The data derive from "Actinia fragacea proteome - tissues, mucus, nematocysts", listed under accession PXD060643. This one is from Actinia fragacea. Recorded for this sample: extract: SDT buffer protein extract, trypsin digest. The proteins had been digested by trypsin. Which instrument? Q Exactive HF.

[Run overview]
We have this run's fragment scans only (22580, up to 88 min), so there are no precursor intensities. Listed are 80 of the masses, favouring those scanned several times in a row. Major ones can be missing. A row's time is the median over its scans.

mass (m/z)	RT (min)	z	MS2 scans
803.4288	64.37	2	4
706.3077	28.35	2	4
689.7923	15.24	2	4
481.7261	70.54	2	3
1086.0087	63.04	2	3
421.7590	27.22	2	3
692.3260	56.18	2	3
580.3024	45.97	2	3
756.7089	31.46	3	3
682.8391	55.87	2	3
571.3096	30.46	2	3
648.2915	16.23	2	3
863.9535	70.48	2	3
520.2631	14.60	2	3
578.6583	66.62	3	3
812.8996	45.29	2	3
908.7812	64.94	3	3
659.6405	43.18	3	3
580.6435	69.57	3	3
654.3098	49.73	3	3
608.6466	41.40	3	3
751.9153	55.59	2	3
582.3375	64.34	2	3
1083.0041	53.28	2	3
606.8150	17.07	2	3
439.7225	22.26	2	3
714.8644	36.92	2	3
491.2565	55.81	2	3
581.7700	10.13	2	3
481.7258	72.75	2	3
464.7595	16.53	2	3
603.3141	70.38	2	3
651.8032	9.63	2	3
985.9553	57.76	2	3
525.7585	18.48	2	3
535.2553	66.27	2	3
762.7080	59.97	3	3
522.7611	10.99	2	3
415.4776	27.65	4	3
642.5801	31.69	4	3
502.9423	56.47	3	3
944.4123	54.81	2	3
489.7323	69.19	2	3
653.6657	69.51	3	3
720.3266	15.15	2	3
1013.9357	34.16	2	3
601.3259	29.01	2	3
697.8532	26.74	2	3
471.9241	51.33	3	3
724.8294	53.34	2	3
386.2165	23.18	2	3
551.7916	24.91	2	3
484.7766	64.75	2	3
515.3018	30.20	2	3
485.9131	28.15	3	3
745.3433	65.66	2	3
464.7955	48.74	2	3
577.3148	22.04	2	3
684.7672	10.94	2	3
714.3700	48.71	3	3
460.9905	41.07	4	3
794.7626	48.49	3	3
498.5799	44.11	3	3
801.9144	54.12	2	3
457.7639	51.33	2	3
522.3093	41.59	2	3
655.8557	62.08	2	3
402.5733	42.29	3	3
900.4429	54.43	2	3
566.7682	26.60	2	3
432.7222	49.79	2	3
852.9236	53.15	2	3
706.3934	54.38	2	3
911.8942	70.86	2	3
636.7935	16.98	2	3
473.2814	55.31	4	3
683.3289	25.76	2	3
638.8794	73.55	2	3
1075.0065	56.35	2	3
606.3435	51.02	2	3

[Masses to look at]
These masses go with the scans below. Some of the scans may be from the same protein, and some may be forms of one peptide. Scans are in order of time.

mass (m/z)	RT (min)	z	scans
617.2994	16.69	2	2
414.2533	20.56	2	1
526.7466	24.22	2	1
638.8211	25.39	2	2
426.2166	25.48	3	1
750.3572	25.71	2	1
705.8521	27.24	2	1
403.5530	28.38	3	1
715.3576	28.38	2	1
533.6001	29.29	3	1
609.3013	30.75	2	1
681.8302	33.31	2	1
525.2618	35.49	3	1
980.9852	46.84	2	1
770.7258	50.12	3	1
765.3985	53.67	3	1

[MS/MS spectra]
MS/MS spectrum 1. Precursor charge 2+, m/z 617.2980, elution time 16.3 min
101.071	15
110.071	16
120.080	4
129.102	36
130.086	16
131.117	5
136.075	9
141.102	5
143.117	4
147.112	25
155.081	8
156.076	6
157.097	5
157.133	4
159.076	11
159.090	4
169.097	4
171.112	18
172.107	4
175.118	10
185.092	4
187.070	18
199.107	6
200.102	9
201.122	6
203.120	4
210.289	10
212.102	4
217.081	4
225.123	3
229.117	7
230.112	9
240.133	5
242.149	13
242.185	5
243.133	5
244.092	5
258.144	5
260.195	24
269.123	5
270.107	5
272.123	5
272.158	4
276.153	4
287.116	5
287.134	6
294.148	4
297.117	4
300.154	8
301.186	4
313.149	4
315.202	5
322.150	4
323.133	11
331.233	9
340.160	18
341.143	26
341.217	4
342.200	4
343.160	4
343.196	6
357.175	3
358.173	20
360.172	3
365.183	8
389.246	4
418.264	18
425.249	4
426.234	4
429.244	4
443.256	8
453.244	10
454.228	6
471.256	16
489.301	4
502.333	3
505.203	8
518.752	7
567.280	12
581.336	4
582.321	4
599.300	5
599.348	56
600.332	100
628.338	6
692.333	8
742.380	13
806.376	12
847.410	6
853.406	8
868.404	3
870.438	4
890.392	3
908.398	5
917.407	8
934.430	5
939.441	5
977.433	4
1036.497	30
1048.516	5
Labelled peaks: 101.071 -> imm. Q, 129.102 -> y1-H2O, 130.086 -> y1-NH3, 147.112 -> y1, 159.076 -> a2, 187.070 -> b2, 272.158 -> a3, 294.148 -> y2, 300.154 -> b3, 301.186 -> y3-CH4SO, 365.183 -> y3, 429.244 -> y4-CH4SO, 628.338 -> y6-CH4SO, 692.333 -> y6, 742.380 -> y7-CH4SO, 806.376 -> y7, 870.438 -> y8-CH4SO, 917.407 -> y8-NH3, 934.430 -> y8
Sequence: DALQNAQQAM[Oxidation]K - strong, 90%

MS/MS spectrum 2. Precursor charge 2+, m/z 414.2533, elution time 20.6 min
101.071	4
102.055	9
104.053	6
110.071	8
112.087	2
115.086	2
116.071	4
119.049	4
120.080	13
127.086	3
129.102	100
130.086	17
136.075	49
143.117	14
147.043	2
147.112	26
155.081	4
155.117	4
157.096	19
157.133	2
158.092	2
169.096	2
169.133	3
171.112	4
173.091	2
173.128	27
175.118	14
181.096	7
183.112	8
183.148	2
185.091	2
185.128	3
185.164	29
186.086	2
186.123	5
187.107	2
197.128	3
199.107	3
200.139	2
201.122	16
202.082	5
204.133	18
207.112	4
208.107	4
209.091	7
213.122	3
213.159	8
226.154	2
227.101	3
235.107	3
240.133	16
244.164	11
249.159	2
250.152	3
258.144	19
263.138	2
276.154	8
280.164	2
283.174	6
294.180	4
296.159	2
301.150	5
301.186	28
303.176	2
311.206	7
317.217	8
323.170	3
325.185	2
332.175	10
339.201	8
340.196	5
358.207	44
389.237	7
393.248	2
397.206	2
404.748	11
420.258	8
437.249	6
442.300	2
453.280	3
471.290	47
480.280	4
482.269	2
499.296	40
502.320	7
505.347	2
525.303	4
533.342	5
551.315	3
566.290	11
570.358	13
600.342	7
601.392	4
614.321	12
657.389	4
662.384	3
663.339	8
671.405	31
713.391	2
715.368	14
Labelled peaks: 127.086 -> int. GP-CO, 129.102 -> a2, 130.086 -> y1-NH3, 143.117 -> int. IG-CO, 147.112 -> y1, 155.081 -> int. GP, 157.096 -> b2, 171.112 -> int. IG, 173.128 -> int. VT-CO, 183.112 -> int. VT-H2O, 185.164 -> int. VI-CO, 186.123 -> y2-H2O, 187.107 -> y2-NH3, 201.122 -> int. VT, 204.133 -> y2, 213.159 -> int. VI, 240.133 -> b3-H2O, 258.144 -> b3, 283.174 -> y3-H2O, 301.186 -> y3, 325.185 -> int. IGPG, 339.201 -> b4-H2O, 340.196 -> y4-H2O, 358.207 -> y4, 471.290 -> y5, 570.358 -> y6, 671.405 -> y7
Sequence: GVTVIGPGK - very strong, 99%

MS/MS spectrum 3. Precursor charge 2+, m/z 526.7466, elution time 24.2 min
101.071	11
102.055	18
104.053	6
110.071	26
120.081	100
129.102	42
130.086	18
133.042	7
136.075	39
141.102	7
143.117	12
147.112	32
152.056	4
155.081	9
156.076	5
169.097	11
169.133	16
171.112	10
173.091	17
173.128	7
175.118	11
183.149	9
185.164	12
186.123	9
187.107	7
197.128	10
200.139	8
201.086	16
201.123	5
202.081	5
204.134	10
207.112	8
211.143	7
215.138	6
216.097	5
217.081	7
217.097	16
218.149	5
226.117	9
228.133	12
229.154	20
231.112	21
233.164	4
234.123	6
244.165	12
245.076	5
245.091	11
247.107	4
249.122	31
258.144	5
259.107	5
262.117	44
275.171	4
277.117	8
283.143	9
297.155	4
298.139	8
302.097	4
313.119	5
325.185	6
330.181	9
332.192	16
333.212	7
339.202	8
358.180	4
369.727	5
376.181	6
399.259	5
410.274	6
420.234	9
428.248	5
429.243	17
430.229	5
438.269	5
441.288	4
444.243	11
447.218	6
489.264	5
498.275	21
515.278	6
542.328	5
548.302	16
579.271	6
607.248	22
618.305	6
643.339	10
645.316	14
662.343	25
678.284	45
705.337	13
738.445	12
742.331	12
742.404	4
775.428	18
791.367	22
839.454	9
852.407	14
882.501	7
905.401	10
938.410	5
Labelled peaks: 120.081 -> imm. F, 129.102 -> y1-H2O, 130.086 -> y1-NH3, 133.042 -> imm. C(cam), 147.112 -> y1, 186.123 -> y2-H2O, 187.107 -> y2-NH3, 204.134 -> y2, 234.123 -> a2, 245.091 -> b2-NH3, 258.144 -> y3-NH3, 262.117 -> b2, 275.171 -> y3, 332.192 -> y4, 447.218 -> y5, 607.248 -> y6, 678.284 -> y7, 791.367 -> y8
Sequence: FNIAC[Carbamidomethyl]DGAGK - very strong, 99%

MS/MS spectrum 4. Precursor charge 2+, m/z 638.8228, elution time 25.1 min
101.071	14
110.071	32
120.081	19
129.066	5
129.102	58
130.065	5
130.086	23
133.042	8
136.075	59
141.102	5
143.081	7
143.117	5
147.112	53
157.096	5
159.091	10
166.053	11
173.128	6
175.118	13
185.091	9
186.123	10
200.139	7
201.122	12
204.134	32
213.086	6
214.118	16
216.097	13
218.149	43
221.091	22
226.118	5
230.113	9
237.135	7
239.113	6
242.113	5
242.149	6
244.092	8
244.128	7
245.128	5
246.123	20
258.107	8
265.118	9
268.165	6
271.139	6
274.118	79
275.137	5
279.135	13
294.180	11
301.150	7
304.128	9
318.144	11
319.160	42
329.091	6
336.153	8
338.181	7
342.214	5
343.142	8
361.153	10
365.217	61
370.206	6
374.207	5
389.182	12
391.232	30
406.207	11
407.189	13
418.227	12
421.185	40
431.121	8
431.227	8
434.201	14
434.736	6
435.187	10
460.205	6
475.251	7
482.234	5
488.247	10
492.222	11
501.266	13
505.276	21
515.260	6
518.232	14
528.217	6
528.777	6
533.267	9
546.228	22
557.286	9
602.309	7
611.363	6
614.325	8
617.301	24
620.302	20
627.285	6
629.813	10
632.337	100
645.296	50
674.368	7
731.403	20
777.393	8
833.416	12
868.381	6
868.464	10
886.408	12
Labelled peaks: 110.071 -> imm. H, 120.081 -> imm. F, 129.102 -> y1-H2O, 130.086 -> y1-NH3, 136.075 -> imm. Y, 147.112 -> y1, 221.091 -> b2, 242.113 -> int. PGS, 294.180 -> y2, 338.181 -> int. THV, 374.207 -> y3-NH3, 389.182 -> int. GSPF, 391.232 -> y3, 434.736 -> y8 2+, 518.232 -> a5, 528.217 -> b5-H2O, 528.777 -> y10 2+, 546.228 -> b5, 557.286 -> y11 2+, 614.325 -> y6-H2O, 617.301 -> a6, 627.285 -> b6-H2O, 629.813 -> parent-H2O 2+, 632.337 -> y6, 645.296 -> b6, 731.403 -> y7, 868.464 -> y8, 886.408 -> b9
Sequence: YGSTHVPGSPFK - very strong, 99%

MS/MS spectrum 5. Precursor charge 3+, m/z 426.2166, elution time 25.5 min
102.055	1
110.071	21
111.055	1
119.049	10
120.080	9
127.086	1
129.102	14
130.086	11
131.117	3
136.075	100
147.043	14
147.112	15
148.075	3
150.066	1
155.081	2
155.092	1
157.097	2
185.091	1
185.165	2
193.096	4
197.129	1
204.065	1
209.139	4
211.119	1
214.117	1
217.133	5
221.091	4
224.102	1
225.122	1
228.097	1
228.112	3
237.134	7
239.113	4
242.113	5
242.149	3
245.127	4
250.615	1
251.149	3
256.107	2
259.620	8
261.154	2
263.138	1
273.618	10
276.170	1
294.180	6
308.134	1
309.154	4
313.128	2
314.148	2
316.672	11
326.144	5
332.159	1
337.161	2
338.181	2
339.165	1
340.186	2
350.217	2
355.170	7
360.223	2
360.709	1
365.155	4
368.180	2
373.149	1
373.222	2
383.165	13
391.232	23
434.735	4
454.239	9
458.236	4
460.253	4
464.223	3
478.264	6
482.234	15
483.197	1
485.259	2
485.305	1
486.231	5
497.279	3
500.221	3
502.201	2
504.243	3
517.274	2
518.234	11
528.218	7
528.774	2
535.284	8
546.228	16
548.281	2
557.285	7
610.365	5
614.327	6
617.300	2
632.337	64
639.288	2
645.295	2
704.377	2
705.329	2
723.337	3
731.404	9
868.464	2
Same neutral mass as scan 4, at another charge and at about the same time. Shared peaks include scan 4's y2, y3, y6, y7, y8, y8 2+, y10 2+ and y11 2+.
Labelled peaks: 110.071 -> imm. H, 120.080 -> imm. F, 127.086 -> int. PG-CO, 129.102 -> y1-H2O, 130.086 -> y1-NH3, 136.075 -> imm. Y, 147.112 -> y1, 155.081 -> int. PG, 157.097 -> int. SP-CO, 185.091 -> int. SP, 193.096 -> a2, 197.129 -> int. VP, 209.139 -> int. HV-CO, 211.119 -> int. TH-CO, 217.133 -> int. PF-CO, 221.091 -> b2, 224.102 -> int. PGS-H2O, 237.134 -> int. HV, 239.113 -> int. TH, 242.113 -> int. PGS, 245.127 -> int. PF, 273.618 -> b5 2+, 276.170 -> y2-H2O, 294.180 -> y2, 308.134 -> int. STH-H2O, 314.148 -> b6-H2O 2+, 316.672 -> y6 2+, 326.144 -> int. STH, 332.159 -> int. SPF, 338.181 -> int. THV, 339.165 -> int. PGSP, 373.222 -> y3-H2O, 383.165 -> int. GSTH, 391.232 -> y3, 434.735 -> y8 2+, 460.253 -> y4-H2O, 478.264 -> y4, 485.259 -> y9 2+, 486.231 -> int. PGSPF, 517.274 -> y5-H2O, 518.234 -> a5, 528.218 -> b5-H2O, 528.774 -> y10 2+, 535.284 -> y5, 546.228 -> b5, 548.281 -> y11-H2O 2+, 557.285 -> y11 2+, 614.327 -> y6-H2O, 617.300 -> a6, 632.337 -> y6, 645.295 -> b6, 731.404 -> y7, 868.464 -> y8
Sequence: YGSTHVPGSPFK - very strong, 99%

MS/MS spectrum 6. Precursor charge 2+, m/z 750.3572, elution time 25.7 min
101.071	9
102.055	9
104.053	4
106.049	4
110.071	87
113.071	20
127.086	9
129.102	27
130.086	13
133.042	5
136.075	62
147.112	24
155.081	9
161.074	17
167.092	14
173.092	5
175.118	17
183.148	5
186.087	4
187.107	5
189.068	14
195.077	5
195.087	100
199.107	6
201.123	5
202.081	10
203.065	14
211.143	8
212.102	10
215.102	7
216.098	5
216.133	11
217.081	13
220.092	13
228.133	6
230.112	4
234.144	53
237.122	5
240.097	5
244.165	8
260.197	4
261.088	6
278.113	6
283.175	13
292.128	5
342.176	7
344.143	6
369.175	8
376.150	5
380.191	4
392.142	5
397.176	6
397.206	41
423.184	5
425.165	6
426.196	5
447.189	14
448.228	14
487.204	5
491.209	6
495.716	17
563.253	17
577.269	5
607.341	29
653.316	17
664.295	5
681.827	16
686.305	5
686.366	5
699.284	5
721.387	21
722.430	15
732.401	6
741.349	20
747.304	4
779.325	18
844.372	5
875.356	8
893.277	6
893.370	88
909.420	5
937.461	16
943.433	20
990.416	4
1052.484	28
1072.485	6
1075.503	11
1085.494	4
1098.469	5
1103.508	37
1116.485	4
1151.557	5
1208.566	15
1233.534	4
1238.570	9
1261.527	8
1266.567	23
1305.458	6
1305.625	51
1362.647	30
Labelled peaks: 110.071 -> imm. H, 127.086 -> int. GP-CO, 129.102 -> y1-H2O, 130.086 -> y1-NH3, 136.075 -> imm. Y, 147.112 -> y1, 155.081 -> int. GP, 167.092 -> a2, 183.148 -> int. PL-CO, 187.107 -> int. VD-CO, 195.087 -> b2, 211.143 -> int. PL, 212.102 -> int. NP, 215.102 -> int. VD, 216.133 -> y2-H2O, 217.081 -> int. DT, 234.144 -> y2, 369.175 -> int. PGVD, 397.206 -> y3, 447.189 -> b9 2+, 448.228 -> b5, 487.204 -> b10-NH3 2+, 495.716 -> b10 2+, 563.253 -> b6, 607.341 -> y5, 653.316 -> y12 2+, 681.827 -> y13 2+, 721.387 -> y6, 741.349 -> parent-H2O 2+, 779.325 -> b8, 875.356 -> b9-H2O, 893.370 -> b9, 937.461 -> y8, 990.416 -> b10, 1052.484 -> y9, 1085.494 -> b11-H2O, 1103.508 -> b11, 1151.557 -> y10, 1208.566 -> y11, 1238.570 -> a12, 1266.567 -> b12, 1305.625 -> y12, 1362.647 -> y13
Sequence: HGPGVDTDNPLYSK - very strong, 99%

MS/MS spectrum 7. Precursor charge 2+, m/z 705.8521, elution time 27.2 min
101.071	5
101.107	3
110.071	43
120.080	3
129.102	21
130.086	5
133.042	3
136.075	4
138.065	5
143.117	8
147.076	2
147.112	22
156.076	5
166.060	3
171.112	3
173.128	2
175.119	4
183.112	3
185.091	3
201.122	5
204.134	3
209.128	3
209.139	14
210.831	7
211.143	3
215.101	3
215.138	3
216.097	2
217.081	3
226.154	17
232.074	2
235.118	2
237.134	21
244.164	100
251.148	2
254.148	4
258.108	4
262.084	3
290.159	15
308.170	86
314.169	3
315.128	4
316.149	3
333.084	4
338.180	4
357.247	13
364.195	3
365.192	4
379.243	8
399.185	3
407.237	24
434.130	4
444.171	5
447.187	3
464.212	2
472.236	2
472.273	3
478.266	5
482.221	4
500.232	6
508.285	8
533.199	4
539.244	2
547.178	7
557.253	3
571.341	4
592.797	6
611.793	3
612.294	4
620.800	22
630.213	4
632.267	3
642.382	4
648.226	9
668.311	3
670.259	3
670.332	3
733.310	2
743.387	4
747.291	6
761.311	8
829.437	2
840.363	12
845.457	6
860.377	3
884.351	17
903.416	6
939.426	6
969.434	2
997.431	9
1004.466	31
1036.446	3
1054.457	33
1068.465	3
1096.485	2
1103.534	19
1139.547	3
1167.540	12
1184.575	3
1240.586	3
Labelled peaks: 101.107 -> imm. K, 110.071 -> imm. H, 129.102 -> y1-H2O, 130.086 -> y1-NH3, 133.042 -> imm. C(cam), 143.117 -> a2, 147.112 -> y1, 171.112 -> b2, 173.128 -> int. VT-CO, 183.112 -> int. VT-H2O, 201.122 -> int. VT, 209.139 -> int. VH-CO, 211.143 -> int. IP, 215.101 -> int. DV, 226.154 -> y2-H2O, 237.134 -> int. VH, 244.164 -> y2, 262.084 -> int. TC[Carbamidomethyl], 290.159 -> b3-H2O, 308.170 -> b3, 333.084 -> int. C[Carbamidomethyl]GD, 338.180 -> int. HVT, 357.247 -> y3, 379.243 -> a4, 407.237 -> b4, 434.130 -> int. TC[Carbamidomethyl]GD, 472.273 -> y4, 508.285 -> b5, 571.341 -> y5, 611.793 -> y11-H2O 2+, 612.294 -> y11-H2O 2+ isotope, 620.800 -> y11 2+, 668.311 -> b6, 670.332 -> y12 2+, 743.387 -> y7, 840.363 -> b8, 903.416 -> y8, 939.426 -> b9, 1004.466 -> y9, 1036.446 -> b10-H2O, 1054.457 -> b10, 1103.534 -> y10, 1139.547 -> a11, 1167.540 -> b11, 1240.586 -> y11
Sequence: AVHVTC[Carbamidomethyl]GDVDIPK - strong, 90%

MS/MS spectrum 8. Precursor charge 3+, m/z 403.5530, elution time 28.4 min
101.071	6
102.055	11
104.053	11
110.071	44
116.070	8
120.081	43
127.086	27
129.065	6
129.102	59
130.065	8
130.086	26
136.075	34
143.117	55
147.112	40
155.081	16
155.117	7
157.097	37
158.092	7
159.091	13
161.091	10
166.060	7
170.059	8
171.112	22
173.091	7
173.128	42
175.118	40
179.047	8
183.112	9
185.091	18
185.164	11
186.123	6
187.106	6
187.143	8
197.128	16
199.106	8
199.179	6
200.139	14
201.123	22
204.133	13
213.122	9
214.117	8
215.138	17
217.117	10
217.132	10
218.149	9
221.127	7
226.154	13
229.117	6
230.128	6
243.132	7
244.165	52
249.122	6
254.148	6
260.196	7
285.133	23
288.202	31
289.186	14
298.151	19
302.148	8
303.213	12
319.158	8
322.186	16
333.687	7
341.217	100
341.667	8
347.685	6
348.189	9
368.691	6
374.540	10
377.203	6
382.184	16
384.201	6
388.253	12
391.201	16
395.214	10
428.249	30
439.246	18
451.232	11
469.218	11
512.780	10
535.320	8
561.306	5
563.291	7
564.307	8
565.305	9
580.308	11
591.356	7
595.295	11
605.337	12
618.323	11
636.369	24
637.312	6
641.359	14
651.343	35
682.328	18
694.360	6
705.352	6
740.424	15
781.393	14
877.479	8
Labelled peaks: 110.071 -> imm. H, 120.081 -> imm. F, 129.102 -> y1-H2O, 130.086 -> y1-NH3, 147.112 -> y1, 157.097 -> a2, 171.112 -> y3 2+, 185.091 -> b2, 226.154 -> y2-H2O, 244.165 -> y2, 341.217 -> y3, 341.667 -> b6 2+, 374.540 -> y10 3+, 382.184 -> int. PFH, 384.201 -> int. FHV, 391.201 -> b7 2+, 428.249 -> y4, 439.246 -> y8 2+, 469.218 -> b4, 512.780 -> y9 2+, 561.306 -> y10 2+, 595.295 -> int. PFHVN, 641.359 -> y6, 682.328 -> b6, 694.360 -> int. PFHVNV, 740.424 -> y7, 781.393 -> b7, 877.479 -> y8
Sequence: SPFHVNVSPPK - very strong, 99%

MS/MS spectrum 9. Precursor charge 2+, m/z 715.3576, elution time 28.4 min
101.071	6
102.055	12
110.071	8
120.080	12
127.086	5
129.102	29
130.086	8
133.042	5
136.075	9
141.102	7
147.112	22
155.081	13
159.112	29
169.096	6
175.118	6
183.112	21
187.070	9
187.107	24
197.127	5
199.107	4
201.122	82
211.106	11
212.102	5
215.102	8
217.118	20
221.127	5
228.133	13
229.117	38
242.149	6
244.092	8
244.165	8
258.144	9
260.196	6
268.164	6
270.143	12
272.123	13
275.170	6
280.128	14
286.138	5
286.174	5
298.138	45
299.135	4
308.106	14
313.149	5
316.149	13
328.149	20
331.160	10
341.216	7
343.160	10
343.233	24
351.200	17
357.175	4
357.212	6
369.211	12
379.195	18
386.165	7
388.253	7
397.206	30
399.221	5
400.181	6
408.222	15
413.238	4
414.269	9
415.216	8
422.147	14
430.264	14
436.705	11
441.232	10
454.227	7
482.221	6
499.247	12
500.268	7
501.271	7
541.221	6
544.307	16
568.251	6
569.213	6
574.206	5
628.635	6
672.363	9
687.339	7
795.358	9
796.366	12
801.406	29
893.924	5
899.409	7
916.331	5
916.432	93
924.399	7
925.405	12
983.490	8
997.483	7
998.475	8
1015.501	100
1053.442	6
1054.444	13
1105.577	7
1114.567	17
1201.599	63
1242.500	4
Labelled peaks: 101.071 -> imm. Q, 102.055 -> a1, 129.102 -> y1-H2O, 130.086 -> y1-NH3, 147.112 -> y1, 159.112 -> int. VS-CO, 169.096 -> int. VS-H2O, 187.107 -> int. VS, 197.127 -> int. PV, 201.122 -> a2, 211.106 -> b2-H2O, 215.102 -> int. VD, 229.117 -> b2, 268.164 -> int. VSV-H2O, 286.174 -> int. VSV, 298.138 -> b3-H2O, 299.135 -> int. NSP, 316.149 -> b3, 343.233 -> y3, 397.206 -> b4-H2O, 413.238 -> y4-NH3, 415.216 -> b4, 430.264 -> y4, 499.247 -> y9-H2O 2+, 544.307 -> y5, 672.363 -> y6, 801.406 -> y7, 899.409 -> y8-NH3, 916.432 -> y8, 997.483 -> y9-H2O, 998.475 -> y9-NH3, 1015.501 -> y9, 1114.567 -> y10, 1201.599 -> y11
Sequence: EVSVVDEQNSPVK - strong, 90%

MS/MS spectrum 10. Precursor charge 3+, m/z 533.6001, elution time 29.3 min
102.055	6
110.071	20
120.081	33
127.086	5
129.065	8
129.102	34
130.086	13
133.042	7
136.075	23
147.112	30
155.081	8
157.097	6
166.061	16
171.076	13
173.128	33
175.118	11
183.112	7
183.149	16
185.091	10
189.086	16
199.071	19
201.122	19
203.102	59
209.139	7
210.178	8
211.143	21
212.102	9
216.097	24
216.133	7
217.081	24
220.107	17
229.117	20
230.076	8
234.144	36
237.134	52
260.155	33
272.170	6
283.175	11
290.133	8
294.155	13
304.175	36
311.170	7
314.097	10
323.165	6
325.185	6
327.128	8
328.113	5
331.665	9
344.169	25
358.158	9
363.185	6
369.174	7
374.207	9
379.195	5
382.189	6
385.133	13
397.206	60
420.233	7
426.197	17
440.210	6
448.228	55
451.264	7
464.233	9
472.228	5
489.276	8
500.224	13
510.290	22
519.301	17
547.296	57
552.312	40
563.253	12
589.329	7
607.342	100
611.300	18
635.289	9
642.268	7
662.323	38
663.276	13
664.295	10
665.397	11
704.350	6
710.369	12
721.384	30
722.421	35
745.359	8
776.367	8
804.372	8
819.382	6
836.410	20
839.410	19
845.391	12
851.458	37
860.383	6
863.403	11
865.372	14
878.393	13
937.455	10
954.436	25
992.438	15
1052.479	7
Compared with scan 6, this peptide measures about 99.08 Da heavier. Recurring here: that scan's y1, y2, y3, y5, y6, y8 and y9. Shifted by that mass: that scan's b5 to 547.296 (b6 here), b6 to 662.323 (b7 here), b8 to 878.393 (b9 here), b9 to 992.438 (b10 here).
Labelled peaks: 110.071 -> imm. H, 127.086 -> int. GP-CO, 129.102 -> y1-H2O, 130.086 -> y1-NH3, 136.075 -> imm. Y, 147.112 -> y1, 155.081 -> int. GP, 157.097 -> int. GV, 183.149 -> int. PL-CO, 189.086 -> int. DT-CO, 199.071 -> int. DT-H2O, 209.139 -> a2, 211.143 -> int. PL, 212.102 -> int. NP, 216.133 -> y2-H2O, 217.081 -> int. DT, 230.076 -> int. DN, 234.144 -> y2, 237.134 -> b2, 294.155 -> b3, 304.175 -> y5 2+, 311.170 -> int. GPGV, 325.185 -> int. NPL, 327.128 -> int. DNP, 331.665 -> b7 2+, 369.174 -> int. PGVD, 374.207 -> int. PLY, 379.195 -> y3-H2O, 382.189 -> b8 2+, 397.206 -> y3, 420.233 -> a5, 440.210 -> int. DNPL, 448.228 -> b5, 510.290 -> y4, 519.301 -> a6, 547.296 -> b6, 589.329 -> y5-H2O, 607.342 -> y5, 662.323 -> b7, 721.384 -> y6, 745.359 -> b8-H2O, 819.382 -> y7-NH3, 836.410 -> y7, 860.383 -> b9-H2O, 878.393 -> b9, 937.455 -> y8, 992.438 -> b10, 1052.479 -> y9
Sequence: VHGPGVDTDNPLYSK - very strong, 99%

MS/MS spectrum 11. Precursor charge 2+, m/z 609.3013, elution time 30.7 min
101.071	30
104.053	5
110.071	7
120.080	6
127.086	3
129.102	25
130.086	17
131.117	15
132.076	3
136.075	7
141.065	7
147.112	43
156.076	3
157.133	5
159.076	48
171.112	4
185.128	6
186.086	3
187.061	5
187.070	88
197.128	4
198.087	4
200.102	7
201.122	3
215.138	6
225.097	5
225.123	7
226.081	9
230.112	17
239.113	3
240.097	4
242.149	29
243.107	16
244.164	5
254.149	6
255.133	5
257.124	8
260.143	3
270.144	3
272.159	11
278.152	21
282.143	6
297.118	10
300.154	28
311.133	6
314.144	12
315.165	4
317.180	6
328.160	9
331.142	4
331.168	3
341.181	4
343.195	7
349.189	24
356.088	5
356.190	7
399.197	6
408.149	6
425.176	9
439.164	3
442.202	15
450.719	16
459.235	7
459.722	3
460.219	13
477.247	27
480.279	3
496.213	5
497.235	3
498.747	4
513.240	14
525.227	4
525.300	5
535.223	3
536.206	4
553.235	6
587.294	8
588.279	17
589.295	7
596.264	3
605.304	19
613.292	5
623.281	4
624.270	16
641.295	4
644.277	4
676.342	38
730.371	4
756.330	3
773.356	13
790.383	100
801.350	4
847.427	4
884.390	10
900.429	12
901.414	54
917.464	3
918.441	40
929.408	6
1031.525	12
Compared with scan 1, the neutral mass is about 15.99 Da lighter. Recurring here: scan 1's b2, b3 and y1. Shifted by that mass: that scan's y2 to 278.152, y3 to 349.189, y6 to 676.342, y7 to 790.383, y8 to 918.441.
Labelled peaks: 101.071 -> imm. Q, 104.053 -> imm. M, 129.102 -> y1-H2O, 130.086 -> y1-NH3, 147.112 -> y1, 157.133 -> int. AL-CO, 159.076 -> a2, 185.128 -> int. AL, 186.086 -> int. NA, 187.070 -> b2, 200.102 -> int. AQ, 242.149 -> int. LQ, 243.107 -> int. QN, 257.124 -> int. QQ, 260.143 -> y2-H2O, 272.159 -> a3, 278.152 -> y2, 282.143 -> b3-H2O, 300.154 -> b3, 314.144 -> int. QNA, 328.160 -> int. AQQ, 331.142 -> int. QAM, 349.189 -> y3, 356.190 -> int. LQN, 399.197 -> int. AQQA, 442.202 -> int. QNAQ, 459.235 -> y4-H2O, 459.722 -> y8 2+, 460.219 -> y4-NH3, 477.247 -> y4, 525.227 -> b5-NH3, 588.279 -> y5-NH3, 596.264 -> b6-NH3, 605.304 -> y5, 613.292 -> b6, 676.342 -> y6, 773.356 -> y7-NH3, 790.383 -> y7, 901.414 -> y8-NH3, 918.441 -> y8, 1031.525 -> y9
Sequence: DALQNAQQAMK - very strong, 99%

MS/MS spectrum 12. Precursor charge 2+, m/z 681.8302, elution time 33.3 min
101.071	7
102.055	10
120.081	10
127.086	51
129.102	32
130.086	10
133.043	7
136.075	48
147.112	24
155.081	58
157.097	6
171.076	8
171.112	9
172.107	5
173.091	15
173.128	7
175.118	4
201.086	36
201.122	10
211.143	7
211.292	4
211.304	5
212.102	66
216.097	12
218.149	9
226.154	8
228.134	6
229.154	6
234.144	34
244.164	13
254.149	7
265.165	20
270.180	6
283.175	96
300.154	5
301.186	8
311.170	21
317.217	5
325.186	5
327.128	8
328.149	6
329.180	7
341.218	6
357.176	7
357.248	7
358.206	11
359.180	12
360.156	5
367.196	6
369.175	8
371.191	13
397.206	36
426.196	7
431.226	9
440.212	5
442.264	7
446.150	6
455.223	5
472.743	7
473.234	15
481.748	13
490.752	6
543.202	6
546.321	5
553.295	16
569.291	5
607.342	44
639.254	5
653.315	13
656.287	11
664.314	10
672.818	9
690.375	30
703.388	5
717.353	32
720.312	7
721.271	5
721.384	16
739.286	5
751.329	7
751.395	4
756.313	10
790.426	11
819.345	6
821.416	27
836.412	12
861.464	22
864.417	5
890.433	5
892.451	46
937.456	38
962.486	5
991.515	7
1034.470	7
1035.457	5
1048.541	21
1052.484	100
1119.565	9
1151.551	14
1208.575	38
Against scan 6, the neutral mass is about 137.05 Da lighter. Recurring here: that scan's y3, y5, y6, y8, y9, y10, y11 and y12 2+. Shifted by that mass: scan 6's b5 to 311.170 (b4 here), b6 to 426.196 (b5 here), b9 to 756.313 (b8 here).
Labelled peaks: 127.086 -> a2, 129.102 -> y1-H2O, 130.086 -> y1-NH3, 136.075 -> imm. Y, 147.112 -> y1, 155.081 -> b2, 157.097 -> int. GV, 211.143 -> int. PL, 212.102 -> b3, 234.144 -> y2, 254.149 -> int. PGV, 283.175 -> a4, 311.170 -> b4, 325.186 -> int. NPL, 327.128 -> int. DNP, 369.175 -> int. PGVD, 397.206 -> y3, 426.196 -> b5, 440.212 -> int. DNPL, 446.150 -> int. DTDN, 607.342 -> y5, 653.315 -> y12 2+, 672.818 -> parent-H2O 2+, 721.384 -> y6, 739.286 -> b8-NH3, 756.313 -> b8, 836.412 -> y7, 937.456 -> y8, 1034.470 -> y9-H2O, 1035.457 -> y9-NH3, 1052.484 -> y9, 1151.551 -> y10, 1208.575 -> y11
Sequence: GPGVDTDNPLYSK - very strong, 99%

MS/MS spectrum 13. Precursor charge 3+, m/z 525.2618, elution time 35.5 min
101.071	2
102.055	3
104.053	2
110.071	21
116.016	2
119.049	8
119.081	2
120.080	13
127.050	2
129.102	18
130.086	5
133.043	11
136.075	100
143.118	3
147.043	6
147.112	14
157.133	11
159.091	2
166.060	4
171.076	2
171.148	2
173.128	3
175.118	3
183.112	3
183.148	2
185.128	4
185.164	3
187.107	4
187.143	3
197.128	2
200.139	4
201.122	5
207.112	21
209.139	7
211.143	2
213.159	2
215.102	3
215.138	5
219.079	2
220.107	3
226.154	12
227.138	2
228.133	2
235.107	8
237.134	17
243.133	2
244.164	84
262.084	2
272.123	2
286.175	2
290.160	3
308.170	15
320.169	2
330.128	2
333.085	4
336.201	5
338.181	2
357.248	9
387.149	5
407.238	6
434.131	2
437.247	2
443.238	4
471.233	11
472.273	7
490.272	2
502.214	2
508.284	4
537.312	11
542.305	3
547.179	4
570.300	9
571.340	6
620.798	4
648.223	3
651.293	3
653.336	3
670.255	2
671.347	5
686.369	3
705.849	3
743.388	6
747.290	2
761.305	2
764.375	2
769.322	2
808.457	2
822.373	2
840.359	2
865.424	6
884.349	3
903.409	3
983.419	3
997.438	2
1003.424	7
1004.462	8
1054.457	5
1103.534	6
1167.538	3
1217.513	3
Relative to scan 7, the neutral mass is about 163.07 Da heavier. The peaks in common include scan 7's y3, y4, y5, y7, y8, y9, y10 and y11 2+. Moved by the same mass: scan 7's b3 to 471.233 (b4 here), b4 to 570.300 (b5 here), b5 to 671.347 (b6 here), b8 to 1003.424 (b9 here), b10 to 1217.513 (b11 here).
Labelled peaks: 110.071 -> imm. H, 129.102 -> y1-H2O, 130.086 -> y1-NH3, 133.043 -> imm. C(cam), 136.075 -> imm. Y, 147.112 -> y1, 173.128 -> int. VT-CO, 183.112 -> int. VT-H2O, 183.148 -> int. IP-CO, 187.107 -> int. DV-CO, 201.122 -> int. VT, 207.112 -> a2, 209.139 -> int. VH-CO, 211.143 -> int. IP, 215.102 -> int. DV, 226.154 -> y2-H2O, 227.138 -> y2-NH3, 235.107 -> b2, 237.134 -> int. VH, 244.164 -> y2, 262.084 -> int. TC[Carbamidomethyl], 272.123 -> int. GDV, 286.175 -> y5 2+, 308.170 -> int. AVH, 320.169 -> int. HVT-H2O, 330.128 -> int. DVD, 333.085 -> int. C[Carbamidomethyl]GD, 336.201 -> int. VHV, 338.181 -> int. HVT, 357.248 -> y3, 387.149 -> int. GDVD, 407.238 -> int. AVHV, 434.131 -> int. TC[Carbamidomethyl]GD, 437.247 -> int. VHVT, 443.238 -> a4, 471.233 -> b4, 472.273 -> y4, 502.214 -> b9 2+, 542.305 -> a5, 570.300 -> b5, 571.340 -> y5, 620.798 -> y11 2+, 653.336 -> b6-H2O, 671.347 -> b6, 686.369 -> y6, 705.849 -> y13 2+, 743.388 -> y7, 903.409 -> y8, 1003.424 -> b9, 1004.462 -> y9, 1103.534 -> y10, 1217.513 -> b11
Sequence: YAVHVTC[Carbamidomethyl]GDVDIPK - very strong, 99%

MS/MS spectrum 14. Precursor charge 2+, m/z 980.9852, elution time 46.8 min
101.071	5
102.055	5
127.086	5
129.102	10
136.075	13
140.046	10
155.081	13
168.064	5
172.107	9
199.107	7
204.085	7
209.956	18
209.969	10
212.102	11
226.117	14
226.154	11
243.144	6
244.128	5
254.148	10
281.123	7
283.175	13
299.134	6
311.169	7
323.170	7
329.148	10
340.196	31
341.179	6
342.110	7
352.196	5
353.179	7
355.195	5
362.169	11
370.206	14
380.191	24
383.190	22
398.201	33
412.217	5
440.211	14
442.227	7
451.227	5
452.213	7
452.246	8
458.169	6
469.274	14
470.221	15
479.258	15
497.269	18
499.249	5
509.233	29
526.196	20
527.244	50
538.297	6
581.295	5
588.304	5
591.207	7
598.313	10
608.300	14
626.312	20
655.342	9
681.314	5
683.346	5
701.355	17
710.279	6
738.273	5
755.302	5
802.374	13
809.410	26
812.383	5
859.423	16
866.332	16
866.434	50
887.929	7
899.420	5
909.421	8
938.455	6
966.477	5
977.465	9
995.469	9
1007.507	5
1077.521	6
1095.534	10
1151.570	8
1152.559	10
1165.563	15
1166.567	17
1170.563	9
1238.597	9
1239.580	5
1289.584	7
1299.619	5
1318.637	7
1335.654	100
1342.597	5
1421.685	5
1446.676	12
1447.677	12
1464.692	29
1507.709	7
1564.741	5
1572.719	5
Labelled peaks: 102.055 -> imm. E, 127.086 -> int. GP-CO, 136.075 -> imm. Y, 155.081 -> int. GP, 199.107 -> int. PT, 212.102 -> int. PN, 226.117 -> b3-H2O, 226.154 -> int. KP, 243.144 -> int. NK, 244.128 -> b3, 254.148 -> int. PGV, 299.134 -> int. SGPG, 311.169 -> int. GPGV, 323.170 -> b4-H2O, 329.148 -> y2, 340.196 -> int. PNK, 341.179 -> b4, 362.169 -> int. PTY, 370.206 -> a5, 380.191 -> b5-H2O, 383.190 -> int. PGVE, 398.201 -> b5, 440.211 -> int. VEPN, 469.274 -> a6, 470.221 -> int. PSGVE, 479.258 -> b6-H2O, 497.269 -> b6, 509.233 -> y4-H2O, 527.244 -> y4, 538.297 -> int. PNKPT, 598.313 -> a7, 608.300 -> b7-H2O, 626.312 -> b7, 655.342 -> y5, 701.355 -> int. PNKPTY, 802.374 -> y15-NH3 2+, 859.423 -> y16 2+, 866.434 -> y7, 887.929 -> y17 2+, 966.477 -> b11, 977.465 -> y8-H2O, 995.469 -> y8, 1077.521 -> b12-H2O, 1095.534 -> b12, 1151.570 -> y10, 1238.597 -> y11, 1289.584 -> b14-NH3, 1318.637 -> y12-NH3, 1335.654 -> y12, 1446.676 -> y13-H2O, 1447.677 -> y13-NH3, 1464.692 -> y13
Sequence: VSGPGVEPSGVEPNKPTYF - very strong, 99%

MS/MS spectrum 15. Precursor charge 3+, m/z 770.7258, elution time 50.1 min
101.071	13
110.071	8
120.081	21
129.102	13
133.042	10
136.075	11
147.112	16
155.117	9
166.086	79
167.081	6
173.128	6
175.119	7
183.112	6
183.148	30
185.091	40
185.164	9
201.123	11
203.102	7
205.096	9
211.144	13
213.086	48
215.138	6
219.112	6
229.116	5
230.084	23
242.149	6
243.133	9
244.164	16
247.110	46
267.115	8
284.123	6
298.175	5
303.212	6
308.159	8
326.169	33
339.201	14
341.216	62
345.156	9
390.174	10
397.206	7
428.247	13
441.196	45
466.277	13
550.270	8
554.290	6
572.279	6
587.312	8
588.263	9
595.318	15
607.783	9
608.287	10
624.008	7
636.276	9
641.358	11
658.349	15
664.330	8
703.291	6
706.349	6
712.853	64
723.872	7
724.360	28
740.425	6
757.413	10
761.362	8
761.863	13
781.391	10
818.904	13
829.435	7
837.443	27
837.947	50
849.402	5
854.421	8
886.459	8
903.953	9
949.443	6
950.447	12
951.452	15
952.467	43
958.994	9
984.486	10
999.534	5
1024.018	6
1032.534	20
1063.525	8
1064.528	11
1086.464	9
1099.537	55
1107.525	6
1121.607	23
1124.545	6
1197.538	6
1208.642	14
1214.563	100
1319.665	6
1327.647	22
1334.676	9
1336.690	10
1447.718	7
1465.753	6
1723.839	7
Against scan 8, the neutral mass is about 1101.52 Da heavier. Shared peaks include scan 8's y1, y2, y3, y4, y6 and y7.
Labelled peaks: 101.071 -> imm. Q, 110.071 -> imm. H, 120.081 -> imm. F, 129.102 -> y1-H2O, 147.112 -> y1, 183.112 -> b2-CH4SO, 219.112 -> a2, 244.164 -> y2, 247.110 -> b2, 339.201 -> int. QPI, 341.216 -> y3, 390.174 -> int. FGGQ, 428.247 -> y4, 554.290 -> int. PIQQS, 572.279 -> b6-CH4SO, 608.287 -> a6, 636.276 -> b6, 641.358 -> y6, 723.872 -> y13-H2O 2+, 724.360 -> y13-NH3 2+, 740.425 -> y7, 829.435 -> y15-NH3 2+, 837.947 -> y15 2+, 958.994 -> y18 2+, 1024.018 -> y19-NH3 2+, 1032.534 -> y19 2+, 1121.607 -> y10, 1208.642 -> y11, 1319.665 -> y12-NH3, 1336.690 -> y12, 1447.718 -> y13-NH3
Sequence: VM[Oxidation]FGGQPIQQSPFHVNVSPPK - very strong, 99%

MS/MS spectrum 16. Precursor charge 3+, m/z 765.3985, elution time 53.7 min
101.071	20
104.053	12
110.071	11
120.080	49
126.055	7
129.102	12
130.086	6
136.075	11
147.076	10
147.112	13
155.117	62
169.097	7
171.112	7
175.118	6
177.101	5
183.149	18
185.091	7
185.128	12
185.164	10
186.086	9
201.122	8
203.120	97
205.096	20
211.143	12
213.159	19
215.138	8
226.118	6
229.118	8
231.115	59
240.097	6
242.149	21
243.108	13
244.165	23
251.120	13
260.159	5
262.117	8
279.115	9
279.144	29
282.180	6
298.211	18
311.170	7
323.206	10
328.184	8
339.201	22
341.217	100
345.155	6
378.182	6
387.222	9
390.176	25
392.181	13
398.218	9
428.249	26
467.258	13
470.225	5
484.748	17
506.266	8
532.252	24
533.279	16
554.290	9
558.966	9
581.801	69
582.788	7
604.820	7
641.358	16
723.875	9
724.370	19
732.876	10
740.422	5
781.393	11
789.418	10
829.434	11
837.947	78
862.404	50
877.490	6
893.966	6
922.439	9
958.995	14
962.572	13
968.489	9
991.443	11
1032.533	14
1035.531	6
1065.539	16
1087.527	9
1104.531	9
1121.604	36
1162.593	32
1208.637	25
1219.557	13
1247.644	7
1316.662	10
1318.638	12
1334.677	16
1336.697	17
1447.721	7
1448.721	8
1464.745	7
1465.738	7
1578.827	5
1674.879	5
Relative to scan 15, the neutral mass is about 15.98 Da lighter. Shared peaks include that scan's y6, y7, y10, y11, y12, y15 2+, y18 2+ and y19 2+.
Labelled peaks: 101.071 -> imm. Q, 104.053 -> imm. M, 110.071 -> imm. H, 120.080 -> imm. F, 129.102 -> y1-H2O, 130.086 -> y1-NH3, 147.112 -> y1, 171.112 -> y3 2+, 177.101 -> int. FG-CO, 183.149 -> int. PI-CO, 185.091 -> int. SP, 186.086 -> int. GQ, 203.120 -> a2, 205.096 -> int. FG, 211.143 -> int. PI, 226.118 -> int. QP, 231.115 -> b2, 242.149 -> int. IQ, 243.108 -> int. GGQ, 244.165 -> y2, 251.120 -> int. MF-CO, 262.117 -> int. FGG, 279.115 -> int. MF, 323.206 -> y3-H2O, 339.201 -> int. QPI, 341.217 -> y3, 378.182 -> b3, 390.176 -> int. FGGQ, 428.249 -> y4, 467.258 -> int. QPIQ, 554.290 -> int. PIQQS, 604.820 -> y11 2+, 641.358 -> y6, 723.875 -> y13-H2O 2+, 724.370 -> y13-NH3 2+, 732.876 -> y13 2+, 740.422 -> y7, 789.418 -> y14 2+, 829.434 -> y15-NH3 2+, 837.947 -> y15 2+, 877.490 -> y8, 958.995 -> y18 2+, 1032.533 -> y19 2+, 1121.604 -> y10, 1208.637 -> y11, 1336.697 -> y12, 1447.721 -> y13-NH3, 1448.721 -> y13-NH3 isotope, 1464.745 -> y13, 1465.738 -> y13 isotope, 1674.879 -> y15
Sequence: VMFGGQPIQQSPFHVNVSPPK - very strong, 99%

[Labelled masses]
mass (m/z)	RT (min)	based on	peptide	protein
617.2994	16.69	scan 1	DALQNAQQAM[Oxidation]K	Filamin-A-like (A0A6P8IWE9)
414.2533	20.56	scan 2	GVTVIGPGK	Filamin-A-like (A0A6P8IWE9)
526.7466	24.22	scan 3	FNIAC[Carbamidomethyl]DGAGK	Filamin-A-like (A0A6P8IWE9)
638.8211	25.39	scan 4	YGSTHVPGSPFK	Filamin-A-like (A0A6P8IWE9)
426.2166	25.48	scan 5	YGSTHVPGSPFK	Filamin-A-like (A0A6P8IWE9)
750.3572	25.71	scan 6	HGPGVDTDNPLYSK	Filamin-A-like (A0A6P8IWE9)
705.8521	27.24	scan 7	AVHVTC[Carbamidomethyl]GDVDIPK	Filamin-A-like (A0A6P8IWE9)
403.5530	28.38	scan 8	SPFHVNVSPPK	Filamin-A-like (A0A6P8IWE9)
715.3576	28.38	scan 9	EVSVVDEQNSPVK	Filamin-A-like (A0A6P8IWE9)
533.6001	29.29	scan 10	VHGPGVDTDNPLYSK	Filamin-A-like (A0A6P8IWE9)
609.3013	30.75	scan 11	DALQNAQQAMK	Filamin-A-like (A0A6P8IWE9)
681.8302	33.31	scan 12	GPGVDTDNPLYSK	Filamin-A-like (A0A6P8IWE9)
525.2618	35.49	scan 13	YAVHVTC[Carbamidomethyl]GDVDIPK	Filamin-A-like (A0A6P8IWE9)
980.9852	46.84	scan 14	VSGPGVEPSGVEPNKPTYF	Filamin-A-like (A0A6P8IWE9)
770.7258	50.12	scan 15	VM[Oxidation]FGGQPIQQSPFHVNVSPPK	Filamin-A-like (A0A6P8IWE9)
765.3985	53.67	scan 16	VMFGGQPIQQSPFHVNVSPPK	Filamin-A-like (A0A6P8IWE9)

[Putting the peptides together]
- Scans 1, 2, 3, 4, 5, 6, 7, 8, 9, 10, 11, 12, 13, 14, 15 and 16: 13 peptides of Filamin-A-like (LOC116305872, A0A6P8IWE9, Actinia tenebrosa). These scans cover residues 204-214, 302-310, 439-459, 627-640, 877-889, 918-929, 943-970 and 1231-1245 of its 2923 residues.